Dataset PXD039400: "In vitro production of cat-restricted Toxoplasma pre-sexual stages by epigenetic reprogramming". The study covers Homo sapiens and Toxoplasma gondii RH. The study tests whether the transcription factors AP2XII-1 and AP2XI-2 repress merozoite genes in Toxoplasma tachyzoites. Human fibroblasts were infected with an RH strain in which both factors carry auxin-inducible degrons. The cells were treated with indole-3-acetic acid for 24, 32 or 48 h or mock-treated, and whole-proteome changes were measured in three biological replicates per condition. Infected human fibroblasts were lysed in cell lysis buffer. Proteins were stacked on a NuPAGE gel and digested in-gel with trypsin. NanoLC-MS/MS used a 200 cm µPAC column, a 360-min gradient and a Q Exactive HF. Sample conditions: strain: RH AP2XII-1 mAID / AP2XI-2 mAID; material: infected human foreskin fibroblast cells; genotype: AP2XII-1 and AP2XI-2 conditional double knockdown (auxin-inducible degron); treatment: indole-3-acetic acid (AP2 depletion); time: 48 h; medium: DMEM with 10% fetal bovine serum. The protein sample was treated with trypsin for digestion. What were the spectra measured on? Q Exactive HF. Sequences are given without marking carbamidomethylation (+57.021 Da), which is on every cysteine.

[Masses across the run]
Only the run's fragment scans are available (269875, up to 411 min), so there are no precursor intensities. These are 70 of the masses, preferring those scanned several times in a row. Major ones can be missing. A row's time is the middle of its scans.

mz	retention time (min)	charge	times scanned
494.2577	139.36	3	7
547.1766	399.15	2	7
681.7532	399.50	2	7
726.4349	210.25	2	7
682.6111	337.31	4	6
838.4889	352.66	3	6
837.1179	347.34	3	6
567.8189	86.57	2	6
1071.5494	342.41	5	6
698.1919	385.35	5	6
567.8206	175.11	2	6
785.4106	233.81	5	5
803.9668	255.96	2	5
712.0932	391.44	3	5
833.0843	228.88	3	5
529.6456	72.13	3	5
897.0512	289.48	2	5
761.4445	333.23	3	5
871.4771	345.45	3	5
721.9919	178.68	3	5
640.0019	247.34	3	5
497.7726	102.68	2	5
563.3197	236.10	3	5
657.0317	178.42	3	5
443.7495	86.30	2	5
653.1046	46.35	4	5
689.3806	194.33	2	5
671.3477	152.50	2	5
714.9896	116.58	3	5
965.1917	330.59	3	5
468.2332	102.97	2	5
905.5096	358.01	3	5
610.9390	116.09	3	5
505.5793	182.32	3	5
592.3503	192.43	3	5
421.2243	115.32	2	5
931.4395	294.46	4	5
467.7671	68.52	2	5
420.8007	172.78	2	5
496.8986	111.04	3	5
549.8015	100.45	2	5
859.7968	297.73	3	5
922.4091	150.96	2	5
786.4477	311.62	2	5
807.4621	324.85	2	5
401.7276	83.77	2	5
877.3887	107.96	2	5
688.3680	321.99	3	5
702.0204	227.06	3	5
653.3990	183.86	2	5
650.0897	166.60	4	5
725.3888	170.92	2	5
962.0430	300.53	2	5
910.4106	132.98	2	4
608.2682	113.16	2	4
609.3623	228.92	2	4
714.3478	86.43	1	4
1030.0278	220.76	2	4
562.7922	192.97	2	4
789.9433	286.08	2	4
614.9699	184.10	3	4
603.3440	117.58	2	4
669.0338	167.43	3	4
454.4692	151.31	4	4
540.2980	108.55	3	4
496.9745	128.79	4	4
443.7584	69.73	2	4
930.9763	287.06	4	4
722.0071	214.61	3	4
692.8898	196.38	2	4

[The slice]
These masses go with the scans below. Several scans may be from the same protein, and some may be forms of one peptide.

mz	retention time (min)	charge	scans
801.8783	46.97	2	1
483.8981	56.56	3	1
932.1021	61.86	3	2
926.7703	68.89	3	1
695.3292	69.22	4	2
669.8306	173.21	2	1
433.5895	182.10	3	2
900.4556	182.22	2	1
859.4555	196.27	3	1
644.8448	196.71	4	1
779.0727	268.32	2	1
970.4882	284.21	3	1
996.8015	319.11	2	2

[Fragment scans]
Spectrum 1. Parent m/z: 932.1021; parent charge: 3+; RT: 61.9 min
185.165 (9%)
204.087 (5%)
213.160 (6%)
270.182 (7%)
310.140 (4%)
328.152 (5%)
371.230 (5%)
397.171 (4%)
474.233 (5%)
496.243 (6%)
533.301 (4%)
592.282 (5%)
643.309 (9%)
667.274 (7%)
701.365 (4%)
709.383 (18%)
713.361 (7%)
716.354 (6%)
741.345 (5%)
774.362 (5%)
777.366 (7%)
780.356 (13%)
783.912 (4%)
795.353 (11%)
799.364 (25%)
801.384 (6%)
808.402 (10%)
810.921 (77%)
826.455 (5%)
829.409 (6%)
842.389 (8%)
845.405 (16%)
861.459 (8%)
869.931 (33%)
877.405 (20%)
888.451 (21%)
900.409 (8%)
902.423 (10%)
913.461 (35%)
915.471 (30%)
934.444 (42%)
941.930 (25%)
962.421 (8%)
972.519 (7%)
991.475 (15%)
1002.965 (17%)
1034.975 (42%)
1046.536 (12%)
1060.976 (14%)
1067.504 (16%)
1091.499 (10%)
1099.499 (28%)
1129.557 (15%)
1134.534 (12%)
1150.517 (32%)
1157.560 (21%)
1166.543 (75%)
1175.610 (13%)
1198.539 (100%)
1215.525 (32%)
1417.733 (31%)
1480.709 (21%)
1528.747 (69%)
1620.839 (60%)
Possible peptides:
1) VLGEPTESVEASDAEDEKKLEM(ox)DEK (90%)
From: transaldolase (BN1205_026040, A0A0F7V1Q1, Toxoplasma gondii)
Peak annotations: 185.165 a2, 213.160 b2, 270.182 b3, 328.152 internal EPT, 371.230 internal KLE, 667.274 y5, 716.354 y6-CH4SO, 780.356 y6, 842.389 y22+++, 845.405 y15-CH4SO++, 877.405 y15++, 941.930 y16++, 991.475 y17++, 1034.975 y18++, 1067.504 y19-CH4SO++, 1099.499 y19++, 1166.543 y21-CH4SO++, 1198.539 y21++, 1480.709 y12

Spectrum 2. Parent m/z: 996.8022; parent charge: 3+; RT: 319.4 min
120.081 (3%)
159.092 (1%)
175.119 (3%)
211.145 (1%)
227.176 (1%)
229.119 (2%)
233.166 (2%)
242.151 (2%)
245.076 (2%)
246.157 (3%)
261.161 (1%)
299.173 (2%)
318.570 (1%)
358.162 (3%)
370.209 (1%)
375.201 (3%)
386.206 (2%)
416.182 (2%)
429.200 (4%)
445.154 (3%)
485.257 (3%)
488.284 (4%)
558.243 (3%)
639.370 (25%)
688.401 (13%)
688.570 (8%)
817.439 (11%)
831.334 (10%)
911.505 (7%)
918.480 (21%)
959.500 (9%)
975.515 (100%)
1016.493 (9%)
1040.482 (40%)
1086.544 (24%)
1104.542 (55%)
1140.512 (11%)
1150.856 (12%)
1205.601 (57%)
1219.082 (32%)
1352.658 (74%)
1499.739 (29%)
Possible peptides:
1) VEEASAEDVAEDELFFTEGTESLLEAR via the M+2 peak (99%)
From: U4/U6 small nuclear ribonucleoprotein, putative (BN1205_103410, B9QJJ0, Toxoplasma gondii)
Peak annotations: 120.081 immonium F, 175.119 y1, 227.176 internal LL, 229.119 b2, 233.166 internal LF-CO, 245.076 internal ED, 246.157 y2, 261.161 internal LF, 358.162 b3, 375.201 y3, 429.200 b4, 445.154 internal AEDE, 488.284 y4, 688.401 y6, 817.439 y7, 831.334 b8, 918.480 y8, 975.515 y9, 1086.544 y10-H2O, 1104.542 y10, 1205.601 y11, 1352.658 y12, 1499.739 y13

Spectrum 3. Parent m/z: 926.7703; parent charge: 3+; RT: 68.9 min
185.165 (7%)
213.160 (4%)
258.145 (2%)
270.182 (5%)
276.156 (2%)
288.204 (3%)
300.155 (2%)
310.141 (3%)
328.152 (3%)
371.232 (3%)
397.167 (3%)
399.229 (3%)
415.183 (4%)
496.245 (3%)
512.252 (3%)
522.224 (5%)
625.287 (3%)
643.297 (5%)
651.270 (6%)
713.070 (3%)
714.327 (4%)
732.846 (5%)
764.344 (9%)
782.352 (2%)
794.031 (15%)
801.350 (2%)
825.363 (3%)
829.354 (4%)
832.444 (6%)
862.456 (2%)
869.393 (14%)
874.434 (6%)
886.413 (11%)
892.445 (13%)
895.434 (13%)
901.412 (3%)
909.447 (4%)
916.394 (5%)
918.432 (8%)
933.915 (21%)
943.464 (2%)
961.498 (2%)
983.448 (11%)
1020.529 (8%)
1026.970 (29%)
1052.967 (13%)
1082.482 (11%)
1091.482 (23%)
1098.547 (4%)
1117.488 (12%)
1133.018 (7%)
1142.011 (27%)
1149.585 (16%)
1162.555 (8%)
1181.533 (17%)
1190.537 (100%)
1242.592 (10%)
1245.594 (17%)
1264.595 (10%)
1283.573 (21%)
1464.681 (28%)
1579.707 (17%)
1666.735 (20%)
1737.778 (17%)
Relative to scan 1, the neutral mass is about 16.00 Da lighter. Recurring here: that scan's b2 and b3. Moved by the same mass, divided by the ion's charge: that scan's y5 to 651.270, y6 to 764.344, y15++ to 869.393, y16++ to 933.915, y18++ to 1026.970.
Possible peptides:
1) VLGEPTESVEASDAEDEKKLEMDEK (99%)
From: transaldolase (BN1205_026040, A0A0F7V1Q1, Toxoplasma gondii)
Peak annotations: 185.165 a2, 213.160 b2, 258.145 y2-H2O, 270.182 b3, 276.156 y2, 300.155 internal LGE, 310.141 internal EPT-H2O, 328.152 internal EPT, 399.229 b4, 415.183 internal PTES, 522.224 y4, 643.297 internal PTESVE, 651.270 y5, 732.846 y12++, 764.344 y6, 825.363 y14-NH3++, 869.393 y15++, 874.434 y7-H2O, 892.445 y7, 933.915 y16++, 983.448 y17++, 1020.529 y8, 1026.970 y18++, 1082.482 y19-H2O++, 1091.482 y19++, 1133.018 y20-H2O++, 1142.011 y20++, 1149.585 y9, 1181.533 y21-H2O++, 1190.537 y21++, 1264.595 y10, 1283.573 y23++, 1464.681 y12, 1579.707 y13, 1666.735 y14, 1737.778 y15

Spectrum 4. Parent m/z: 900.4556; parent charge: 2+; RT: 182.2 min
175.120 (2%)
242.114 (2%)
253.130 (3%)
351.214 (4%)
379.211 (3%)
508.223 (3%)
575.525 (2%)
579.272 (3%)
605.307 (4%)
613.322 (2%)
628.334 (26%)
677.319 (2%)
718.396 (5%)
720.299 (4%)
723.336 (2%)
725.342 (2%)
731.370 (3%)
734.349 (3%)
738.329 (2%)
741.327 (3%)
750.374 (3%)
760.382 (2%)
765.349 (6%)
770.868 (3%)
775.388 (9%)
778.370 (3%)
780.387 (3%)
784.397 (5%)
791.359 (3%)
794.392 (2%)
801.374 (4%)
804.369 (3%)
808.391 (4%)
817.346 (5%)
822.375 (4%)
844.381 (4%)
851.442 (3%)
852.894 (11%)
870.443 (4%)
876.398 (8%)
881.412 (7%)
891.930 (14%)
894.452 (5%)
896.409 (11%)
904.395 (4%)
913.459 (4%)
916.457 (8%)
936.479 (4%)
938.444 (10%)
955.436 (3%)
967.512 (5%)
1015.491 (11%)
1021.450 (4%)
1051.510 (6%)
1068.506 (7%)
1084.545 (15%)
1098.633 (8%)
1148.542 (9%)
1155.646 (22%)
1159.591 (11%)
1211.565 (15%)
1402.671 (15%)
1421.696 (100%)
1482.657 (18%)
Possible peptides:
1) ALGHPICLFGEGPFER (99%)
From: U4/U6 small nuclear ribonucleoprotein, putative (BN1205_103410, B9QJJ0, Toxoplasma gondii)
Peak annotations: 175.120 y1, 351.214 a4, 379.211 b4, 605.307 y5, 731.370 b7-H2O, 734.349 y6, 808.391 y14++, 938.444 y8, 1211.565 y10, 1421.696 y12

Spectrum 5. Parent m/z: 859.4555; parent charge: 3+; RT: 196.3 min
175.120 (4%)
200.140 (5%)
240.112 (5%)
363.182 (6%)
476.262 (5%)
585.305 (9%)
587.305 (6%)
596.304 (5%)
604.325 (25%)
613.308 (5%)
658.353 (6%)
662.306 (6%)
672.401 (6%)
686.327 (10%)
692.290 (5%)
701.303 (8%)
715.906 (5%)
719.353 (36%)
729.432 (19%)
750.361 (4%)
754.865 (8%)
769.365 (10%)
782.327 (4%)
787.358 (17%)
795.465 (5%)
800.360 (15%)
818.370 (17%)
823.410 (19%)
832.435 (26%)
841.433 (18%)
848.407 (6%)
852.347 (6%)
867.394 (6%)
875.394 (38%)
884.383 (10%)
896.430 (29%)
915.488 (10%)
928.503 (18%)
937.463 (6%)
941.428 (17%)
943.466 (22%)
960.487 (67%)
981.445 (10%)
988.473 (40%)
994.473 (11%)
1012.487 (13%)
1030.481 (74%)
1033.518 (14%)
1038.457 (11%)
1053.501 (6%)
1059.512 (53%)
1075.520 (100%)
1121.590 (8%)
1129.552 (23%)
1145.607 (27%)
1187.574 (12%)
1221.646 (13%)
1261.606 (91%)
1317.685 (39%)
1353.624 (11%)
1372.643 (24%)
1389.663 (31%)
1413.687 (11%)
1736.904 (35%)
Possible peptides:
1) QVVSAAFHPILGNLVATASDDHSVK (90%)
From: U4/U6 small nuclear ribonucleoprotein, putative (BN1205_103410, B9QJJ0, Toxoplasma gondii)
Peak annotations: 200.140 a2, 585.305 y5, 613.308 y12-NH3++, 715.906 b14-NH3++, 787.358 y7, 823.410 b8-NH3, 928.503 y18-H2O++, 941.428 y9-H2O, 1012.487 y10-H2O, 1030.481 y10, 1129.552 y11, 1317.685 b13-NH3, 1413.687 y14, 1736.904 y17
Likely interfering peptide: YTEHSTVGLAQQWDQLDQLGMR, charge 3, m/z 859.41; its peaks: 175.120 y1, 363.182 y3, 476.262 y4, 604.325 y5, 719.353 y6, 818.370 b7, 832.435 y7, 875.394 b8, 960.487 y8, 988.473 b9, 1059.512 b10, 1075.520 y9, 1187.574 b11, 1261.606 y10, 1389.663 y11

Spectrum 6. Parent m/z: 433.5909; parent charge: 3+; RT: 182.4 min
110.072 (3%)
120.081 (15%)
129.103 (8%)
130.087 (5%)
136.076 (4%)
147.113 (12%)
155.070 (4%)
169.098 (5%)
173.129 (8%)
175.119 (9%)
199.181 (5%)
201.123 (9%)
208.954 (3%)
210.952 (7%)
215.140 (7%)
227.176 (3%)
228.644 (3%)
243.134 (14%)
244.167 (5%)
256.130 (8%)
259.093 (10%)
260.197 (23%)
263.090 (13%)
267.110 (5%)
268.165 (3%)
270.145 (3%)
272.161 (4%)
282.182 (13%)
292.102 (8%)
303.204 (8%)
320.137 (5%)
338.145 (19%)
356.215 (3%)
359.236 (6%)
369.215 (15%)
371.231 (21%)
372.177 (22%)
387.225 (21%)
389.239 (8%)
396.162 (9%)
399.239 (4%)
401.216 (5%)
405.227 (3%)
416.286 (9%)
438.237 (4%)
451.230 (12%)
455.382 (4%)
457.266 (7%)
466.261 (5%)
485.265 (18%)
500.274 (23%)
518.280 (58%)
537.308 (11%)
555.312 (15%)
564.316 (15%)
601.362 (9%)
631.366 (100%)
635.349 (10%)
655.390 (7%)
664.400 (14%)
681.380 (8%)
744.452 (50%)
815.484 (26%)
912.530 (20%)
Possible peptides:
1) VTVSPALLEELK (99%)
From: transaldolase (BN1205_026040, A0A0F7V1Q1, Toxoplasma gondii)
Peak annotations: 129.103 y1-H2O, 130.087 y1-NH3, 147.113 y1, 169.098 internal PA, 173.129 a2, 199.181 internal LL-CO, 201.123 b2, 215.140 internal LE-CO, 227.176 internal LL, 243.134 internal LE, 256.130 internal SPA, 259.093 internal EE, 260.197 y2, 282.182 b3-H2O, 356.215 internal LLE, 369.215 b4-H2O, 371.231 y3-H2O, 372.177 internal LEE, 387.225 b4, 389.239 y3, 399.239 y7-H2O++, 466.261 b5-H2O, 500.274 y4-H2O, 518.280 y4, 537.308 b6-H2O, 555.312 b6, 631.366 y5, 744.452 y6, 815.484 y7, 912.530 y8
Likely interfering peptide: EHALLAFTLGVK, charge 3, m/z 433.59; its peaks: 267.110 b2, 303.204 y3, 338.145 b3, 416.286 y4, 451.230 b4, 564.316 b5, 635.349 b6, 664.400 y6

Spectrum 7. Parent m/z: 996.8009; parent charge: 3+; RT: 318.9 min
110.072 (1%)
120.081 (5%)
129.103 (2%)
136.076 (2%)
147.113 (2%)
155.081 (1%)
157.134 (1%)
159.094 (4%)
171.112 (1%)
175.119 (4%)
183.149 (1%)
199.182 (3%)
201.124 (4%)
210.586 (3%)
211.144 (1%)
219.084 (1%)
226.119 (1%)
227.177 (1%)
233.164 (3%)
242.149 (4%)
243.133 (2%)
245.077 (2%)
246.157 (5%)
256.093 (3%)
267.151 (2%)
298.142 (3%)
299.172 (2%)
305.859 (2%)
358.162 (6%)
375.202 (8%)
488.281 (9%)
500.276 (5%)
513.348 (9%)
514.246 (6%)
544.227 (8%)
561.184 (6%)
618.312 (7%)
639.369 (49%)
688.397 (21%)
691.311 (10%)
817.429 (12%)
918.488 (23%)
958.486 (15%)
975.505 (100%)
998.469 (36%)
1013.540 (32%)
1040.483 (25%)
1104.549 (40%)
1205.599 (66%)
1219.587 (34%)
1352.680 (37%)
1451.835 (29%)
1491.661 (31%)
Possible peptides:
1) VEEASAEDVAEDELFFTEGTESLLEAR via the M+2 peak (90%)
From: U4/U6 small nuclear ribonucleoprotein, putative (BN1205_103410, B9QJJ0, Toxoplasma gondii)
Peak annotations: 120.081 immonium F, 171.112 internal VA, 175.119 y1, 199.182 internal LL-CO, 201.124 a2, 227.177 internal LL, 243.133 internal EL, 245.077 internal ED, 246.157 y2, 358.162 b3, 375.202 y3, 488.281 y4, 688.397 y6, 817.429 y7, 918.488 y8, 958.486 y9-NH3, 975.505 y9, 1104.549 y10, 1205.599 y11, 1352.680 y12

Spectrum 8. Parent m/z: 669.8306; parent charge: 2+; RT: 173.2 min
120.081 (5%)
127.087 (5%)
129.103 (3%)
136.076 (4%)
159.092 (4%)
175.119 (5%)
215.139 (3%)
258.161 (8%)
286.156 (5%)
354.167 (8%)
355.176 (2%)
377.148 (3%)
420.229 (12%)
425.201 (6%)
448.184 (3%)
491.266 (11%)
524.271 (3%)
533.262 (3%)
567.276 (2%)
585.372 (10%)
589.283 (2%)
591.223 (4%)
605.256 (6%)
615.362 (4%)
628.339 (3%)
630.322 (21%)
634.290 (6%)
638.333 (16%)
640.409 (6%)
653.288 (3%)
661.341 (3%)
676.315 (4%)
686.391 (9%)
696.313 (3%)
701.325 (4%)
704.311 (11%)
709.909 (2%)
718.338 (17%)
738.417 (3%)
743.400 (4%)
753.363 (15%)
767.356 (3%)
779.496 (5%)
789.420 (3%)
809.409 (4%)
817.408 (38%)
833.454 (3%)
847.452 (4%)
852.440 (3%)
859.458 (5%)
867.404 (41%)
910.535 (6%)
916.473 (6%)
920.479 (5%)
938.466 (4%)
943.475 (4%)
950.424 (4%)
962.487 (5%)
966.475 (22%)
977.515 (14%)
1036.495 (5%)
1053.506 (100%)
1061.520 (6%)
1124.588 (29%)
Possible peptides:
1) VWSVNDFACLK (99%)
From: U4/U6 small nuclear ribonucleoprotein, putative (BN1205_103410, B9QJJ0, Toxoplasma gondii)
Peak annotations: 120.081 immonium F, 129.103 y1-H2O, 159.092 immonium W, 258.161 a2, 286.156 b2, 355.176 b3-H2O, 377.148 internal NDF, 420.229 y3, 425.201 y7-H2O++, 448.184 internal NDFA, 491.266 y4, 638.333 y5, 701.325 b6, 753.363 y6, 867.404 y7, 966.475 y8, 1053.506 y9
Likely interfering peptide: HAMNLEAVNTYEGTHDIHALILGR, charge 4, m/z 669.59; its peaks: 175.119 y1, 567.276 b5, 696.313 b6, 767.356 b7, 779.496 y7

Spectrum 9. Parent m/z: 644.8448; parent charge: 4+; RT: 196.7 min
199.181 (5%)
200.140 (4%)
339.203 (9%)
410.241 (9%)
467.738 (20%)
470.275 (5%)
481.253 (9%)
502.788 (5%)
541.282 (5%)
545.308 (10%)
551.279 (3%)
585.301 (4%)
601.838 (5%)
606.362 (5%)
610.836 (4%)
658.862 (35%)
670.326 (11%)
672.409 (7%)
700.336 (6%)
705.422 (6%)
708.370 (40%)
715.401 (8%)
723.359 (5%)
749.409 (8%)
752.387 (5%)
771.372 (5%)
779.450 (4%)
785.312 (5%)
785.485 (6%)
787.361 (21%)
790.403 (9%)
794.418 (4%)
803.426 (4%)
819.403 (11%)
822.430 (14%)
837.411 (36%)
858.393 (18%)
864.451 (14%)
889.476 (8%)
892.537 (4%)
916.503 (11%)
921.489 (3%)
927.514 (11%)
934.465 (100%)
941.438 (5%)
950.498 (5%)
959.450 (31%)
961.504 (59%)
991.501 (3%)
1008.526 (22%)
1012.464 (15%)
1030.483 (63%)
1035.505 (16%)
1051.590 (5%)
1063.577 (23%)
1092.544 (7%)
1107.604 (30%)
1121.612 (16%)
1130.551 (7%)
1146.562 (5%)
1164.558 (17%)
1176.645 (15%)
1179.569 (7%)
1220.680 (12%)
The same neutral mass as scan 5, at another charge and at about the same time. Shared peaks include scan 5's y5, y7 and y10.
Possible peptides:
1) QVVSAAFHPILGNLVATASDDHSVK (90%)
From: U4/U6 small nuclear ribonucleoprotein, putative (BN1205_103410, B9QJJ0, Toxoplasma gondii)
Peak annotations: 200.140 a2, 470.275 y4, 585.301 y5, 601.838 b12-H2O++, 610.836 b12++, 658.862 b13-H2O++, 670.326 y13-NH3++, 700.336 y6, 715.401 b14-H2O++, 787.361 y7, 822.430 b8-H2O, 858.393 y8, 941.438 y9-H2O, 959.450 y9, 1012.464 y10-H2O, 1030.483 y10, 1220.680 b12
Likely interfering peptide: LLPLQAMETPEYEQLR, charge 3, m/z 644.34; its peaks: 545.308 y4, 708.370 y5, 837.411 y6, 934.465 y7, 1164.558 y9

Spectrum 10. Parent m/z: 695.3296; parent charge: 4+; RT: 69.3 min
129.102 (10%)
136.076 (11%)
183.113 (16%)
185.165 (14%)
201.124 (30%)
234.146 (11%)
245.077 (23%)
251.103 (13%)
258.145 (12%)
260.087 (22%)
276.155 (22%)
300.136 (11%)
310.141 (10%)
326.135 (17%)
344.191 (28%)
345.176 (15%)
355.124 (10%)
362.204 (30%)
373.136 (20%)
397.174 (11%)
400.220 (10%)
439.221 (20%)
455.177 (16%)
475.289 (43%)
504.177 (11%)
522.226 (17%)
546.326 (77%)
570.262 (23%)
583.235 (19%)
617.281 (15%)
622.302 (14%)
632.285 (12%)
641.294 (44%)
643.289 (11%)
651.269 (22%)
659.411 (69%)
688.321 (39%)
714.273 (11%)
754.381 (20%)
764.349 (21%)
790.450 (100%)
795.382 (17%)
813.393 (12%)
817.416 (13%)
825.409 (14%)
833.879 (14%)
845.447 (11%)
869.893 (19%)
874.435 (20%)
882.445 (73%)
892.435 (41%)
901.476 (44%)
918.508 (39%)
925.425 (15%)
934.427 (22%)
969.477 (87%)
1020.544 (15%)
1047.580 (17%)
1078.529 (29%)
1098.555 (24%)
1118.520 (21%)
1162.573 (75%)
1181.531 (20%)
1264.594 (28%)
The same neutral mass as scan 3, at another charge and at about the same time. The peaks in common include scan 3's y2, y4, y5, y6, y7, y8 and y10.
Possible peptides:
1) VLGEPTESVEASDAEDEKKLEMDEK (90%)
From: transaldolase (BN1205_026040, A0A0F7V1Q1, Toxoplasma gondii)
Peak annotations: 129.102 y1-H2O, 185.165 a2, 258.145 y2-H2O, 276.155 y2, 326.135 y5++, 522.226 y4, 643.289 internal PTESVE, 651.269 y5, 688.321 y11-H2O++, 764.349 y6, 795.382 b8-H2O, 813.393 b8, 833.879 y14++, 874.435 y7-H2O, 892.435 y7, 1020.544 y8, 1181.531 y21-H2O++, 1264.594 y10
Likely interfering peptide: EVDEQMLAIQSK, charge 2, m/z 695.85; its peaks: 234.146 y2, 362.204 y3, 475.289 y4, 546.326 y5, 659.411 y6, 790.450 y7, 918.508 y8, 1162.573 y10

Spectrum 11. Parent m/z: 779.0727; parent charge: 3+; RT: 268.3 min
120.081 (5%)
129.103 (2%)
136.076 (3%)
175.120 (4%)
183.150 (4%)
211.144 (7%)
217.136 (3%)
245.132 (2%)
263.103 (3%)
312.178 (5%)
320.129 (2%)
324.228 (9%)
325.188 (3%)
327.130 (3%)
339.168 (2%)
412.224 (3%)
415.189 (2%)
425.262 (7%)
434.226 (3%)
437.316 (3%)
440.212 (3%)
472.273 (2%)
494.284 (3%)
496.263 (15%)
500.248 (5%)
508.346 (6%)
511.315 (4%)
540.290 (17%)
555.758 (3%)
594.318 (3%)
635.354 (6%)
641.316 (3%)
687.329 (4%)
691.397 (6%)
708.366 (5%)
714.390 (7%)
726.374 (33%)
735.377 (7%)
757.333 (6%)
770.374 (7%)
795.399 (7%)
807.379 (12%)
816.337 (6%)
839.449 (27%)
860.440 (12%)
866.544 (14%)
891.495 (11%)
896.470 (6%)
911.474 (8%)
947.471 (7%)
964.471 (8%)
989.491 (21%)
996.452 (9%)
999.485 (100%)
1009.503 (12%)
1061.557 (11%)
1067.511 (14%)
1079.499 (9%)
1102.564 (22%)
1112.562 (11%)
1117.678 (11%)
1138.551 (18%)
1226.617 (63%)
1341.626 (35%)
Possible peptides:
1) GGVPLLLASGGADGGICLWDIHR via the M+1 peak (99%)
From: U4/U6 small nuclear ribonucleoprotein, putative (BN1205_103410, B9QJJ0, Toxoplasma gondii)
Peak annotations: 175.120 y1, 183.150 internal PL-CO, 211.144 internal PL, 312.178 y2, 324.228 internal PLL, 425.262 y3, 437.316 internal PLLL, 500.248 y7++, 508.346 internal PLLLA, 540.290 y4, 708.366 y5-H2O, 726.374 y5, 807.379 y15++, 839.449 y6, 947.471 y18-NH3++, 999.485 y7, 1112.562 y8, 1226.617 y10, 1341.626 y11

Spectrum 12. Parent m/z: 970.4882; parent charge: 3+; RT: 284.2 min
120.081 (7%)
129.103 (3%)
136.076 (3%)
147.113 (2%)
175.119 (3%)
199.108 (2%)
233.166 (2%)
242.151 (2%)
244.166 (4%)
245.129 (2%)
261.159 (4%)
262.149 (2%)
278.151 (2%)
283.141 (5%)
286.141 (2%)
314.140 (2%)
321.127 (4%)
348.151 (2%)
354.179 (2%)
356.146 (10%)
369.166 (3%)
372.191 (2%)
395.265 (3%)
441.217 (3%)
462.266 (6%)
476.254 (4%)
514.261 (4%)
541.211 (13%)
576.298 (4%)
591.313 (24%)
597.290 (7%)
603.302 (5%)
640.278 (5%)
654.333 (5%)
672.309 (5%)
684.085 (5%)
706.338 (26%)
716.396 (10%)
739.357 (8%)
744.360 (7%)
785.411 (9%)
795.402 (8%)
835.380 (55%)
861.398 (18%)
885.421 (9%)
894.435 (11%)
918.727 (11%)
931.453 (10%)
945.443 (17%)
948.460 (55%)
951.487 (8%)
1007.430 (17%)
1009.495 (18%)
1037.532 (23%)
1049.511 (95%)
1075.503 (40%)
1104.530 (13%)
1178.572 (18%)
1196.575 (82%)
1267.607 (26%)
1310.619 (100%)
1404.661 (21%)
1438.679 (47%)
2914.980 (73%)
Possible peptides:
1) VLFAEGVSLSPEELQNFTLEDESLSR (90%)
From: U4/U6 small nuclear ribonucleoprotein, putative (BN1205_103410, B9QJJ0, Toxoplasma gondii)
Peak annotations: 120.081 immonium F, 175.119 y1, 233.166 internal LF-CO, 242.151 internal LQ, 261.159 internal LF, 262.149 y2, 286.141 internal EGV, 356.146 internal PEE, 462.266 y4, 591.313 y5, 597.290 internal PEELQ, 706.338 y6, 716.396 b7, 785.411 b8-H2O, 835.380 y7, 945.443 y16-NH3++, 948.460 y8, 1049.511 y9, 1178.572 y10-H2O, 1196.575 y10, 1310.619 y11, 1438.679 y12

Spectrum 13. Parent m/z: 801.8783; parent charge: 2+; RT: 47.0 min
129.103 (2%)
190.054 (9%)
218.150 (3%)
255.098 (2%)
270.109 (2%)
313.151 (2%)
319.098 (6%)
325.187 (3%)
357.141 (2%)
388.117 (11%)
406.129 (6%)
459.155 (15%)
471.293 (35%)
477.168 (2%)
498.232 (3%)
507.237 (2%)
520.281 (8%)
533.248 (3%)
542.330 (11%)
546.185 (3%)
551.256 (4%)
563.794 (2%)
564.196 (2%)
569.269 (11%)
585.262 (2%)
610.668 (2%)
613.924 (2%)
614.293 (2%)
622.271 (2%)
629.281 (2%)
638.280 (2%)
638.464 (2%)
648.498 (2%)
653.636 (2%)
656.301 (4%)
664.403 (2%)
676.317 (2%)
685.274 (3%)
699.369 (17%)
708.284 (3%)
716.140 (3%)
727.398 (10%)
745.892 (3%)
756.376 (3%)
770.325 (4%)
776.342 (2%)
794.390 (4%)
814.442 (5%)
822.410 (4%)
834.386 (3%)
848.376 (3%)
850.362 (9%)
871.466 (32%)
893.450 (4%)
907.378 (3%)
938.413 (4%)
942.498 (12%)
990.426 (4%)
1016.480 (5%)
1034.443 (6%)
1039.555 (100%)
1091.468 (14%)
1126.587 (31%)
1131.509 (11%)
Possible peptides:
1) (ac)-M(ox)ESASPAGSGQAPGVAK (99%)
From: U4/U6 small nuclear ribonucleoprotein, putative (BN1205_103410, B9QJJ0, Toxoplasma gondii)
Peak annotations: 129.103 y1-H2O, 190.054 b1, 218.150 y2, 255.098 b2-CH4SO, 313.151 internal SPAG, 319.098 b2, 325.187 internal APGV, 388.117 b3-H2O, 406.129 b3, 459.155 b4-H2O, 471.293 y5, 477.168 b4, 498.232 internal PAGSGQ, 520.281 y12++, 542.330 y6, 546.185 b5-H2O, 563.794 y13++, 564.196 b5, 814.442 y9, 871.466 y10, 942.498 y11, 1039.555 y12, 1126.587 y13

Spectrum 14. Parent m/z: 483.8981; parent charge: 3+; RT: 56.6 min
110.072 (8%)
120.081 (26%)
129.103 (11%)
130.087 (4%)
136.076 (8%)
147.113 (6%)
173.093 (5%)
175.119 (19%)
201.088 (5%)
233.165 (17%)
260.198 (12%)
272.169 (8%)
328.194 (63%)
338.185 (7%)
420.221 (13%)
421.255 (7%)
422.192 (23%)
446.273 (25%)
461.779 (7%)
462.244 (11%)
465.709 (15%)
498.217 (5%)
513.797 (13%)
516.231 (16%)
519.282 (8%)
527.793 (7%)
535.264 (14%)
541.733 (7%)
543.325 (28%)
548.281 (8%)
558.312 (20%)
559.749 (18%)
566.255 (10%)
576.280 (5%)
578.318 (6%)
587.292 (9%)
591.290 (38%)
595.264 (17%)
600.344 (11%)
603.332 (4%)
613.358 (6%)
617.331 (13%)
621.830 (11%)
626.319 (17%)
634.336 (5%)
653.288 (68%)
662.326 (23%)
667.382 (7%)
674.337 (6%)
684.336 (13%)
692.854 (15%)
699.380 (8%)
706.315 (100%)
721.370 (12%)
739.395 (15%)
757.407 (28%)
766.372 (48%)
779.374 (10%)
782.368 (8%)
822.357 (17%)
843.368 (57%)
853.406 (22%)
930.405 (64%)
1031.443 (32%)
Possible peptides:
1) FLASTSHDETWR (99%)
From: U4/U6 small nuclear ribonucleoprotein, putative (BN1205_103410, B9QJJ0, Toxoplasma gondii)
Peak annotations: 110.072 immonium H, 120.081 immonium F, 175.119 y1, 233.165 a2, 422.192 y6++, 462.244 y3, 465.709 y7++, 516.231 y8++, 559.749 y9++, 591.290 y4, 595.264 y10++, 706.315 y5, 843.368 y6, 930.405 y7, 1031.443 y8

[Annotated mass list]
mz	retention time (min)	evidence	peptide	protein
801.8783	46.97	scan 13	(ac)-M(ox)ESASPAGSGQAPGVAK	U4/U6 small nuclear ribonucleoprotein, putative (B9QJJ0)
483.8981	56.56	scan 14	FLASTSHDETWR	U4/U6 small nuclear ribonucleoprotein, putative (B9QJJ0)
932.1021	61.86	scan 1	VLGEPTESVEASDAEDEKKLEM(ox)DEK	transaldolase (A0A0F7V1Q1)
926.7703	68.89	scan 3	VLGEPTESVEASDAEDEKKLEMDEK	transaldolase (A0A0F7V1Q1)
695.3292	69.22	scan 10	VLGEPTESVEASDAEDEKKLEMDEK	transaldolase (A0A0F7V1Q1)
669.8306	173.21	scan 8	VWSVNDFACLK	U4/U6 small nuclear ribonucleoprotein, putative (B9QJJ0)
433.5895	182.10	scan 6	VTVSPALLEELK	transaldolase (A0A0F7V1Q1)
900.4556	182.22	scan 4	ALGHPICLFGEGPFER	U4/U6 small nuclear ribonucleoprotein, putative (B9QJJ0)
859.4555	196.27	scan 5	QVVSAAFHPILGNLVATASDDHSVK	U4/U6 small nuclear ribonucleoprotein, putative (B9QJJ0)
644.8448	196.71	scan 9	QVVSAAFHPILGNLVATASDDHSVK	U4/U6 small nuclear ribonucleoprotein, putative (B9QJJ0)
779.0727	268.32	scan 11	GGVPLLLASGGADGGICLWDIHR via the M+1 peak	U4/U6 small nuclear ribonucleoprotein, putative (B9QJJ0)
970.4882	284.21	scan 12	VLFAEGVSLSPEELQNFTLEDESLSR	U4/U6 small nuclear ribonucleoprotein, putative (B9QJJ0)
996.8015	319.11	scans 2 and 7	VEEASAEDVAEDELFFTEGTESLLEAR via the M+2 peak	U4/U6 small nuclear ribonucleoprotein, putative (B9QJJ0)

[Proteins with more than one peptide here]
- Scans 1, 3, 6 and 10: 2 peptides of transaldolase (BN1205_026040, A0A0F7V1Q1, Toxoplasma gondii). These scans cover residues 279-290 and 299-323 of its 364 residues.
- Scans 2, 4, 5, 7, 8, 9, 11, 12, 13 and 14: 8 peptides of U4/U6 small nuclear ribonucleoprotein, putative (BN1205_103410, B9QJJ0, Toxoplasma gondii). These scans cover residues 1-17, 101-116, 122-147, 151-177, 404-426, 474-485, 546-570 and 643-653 of its 711 residues.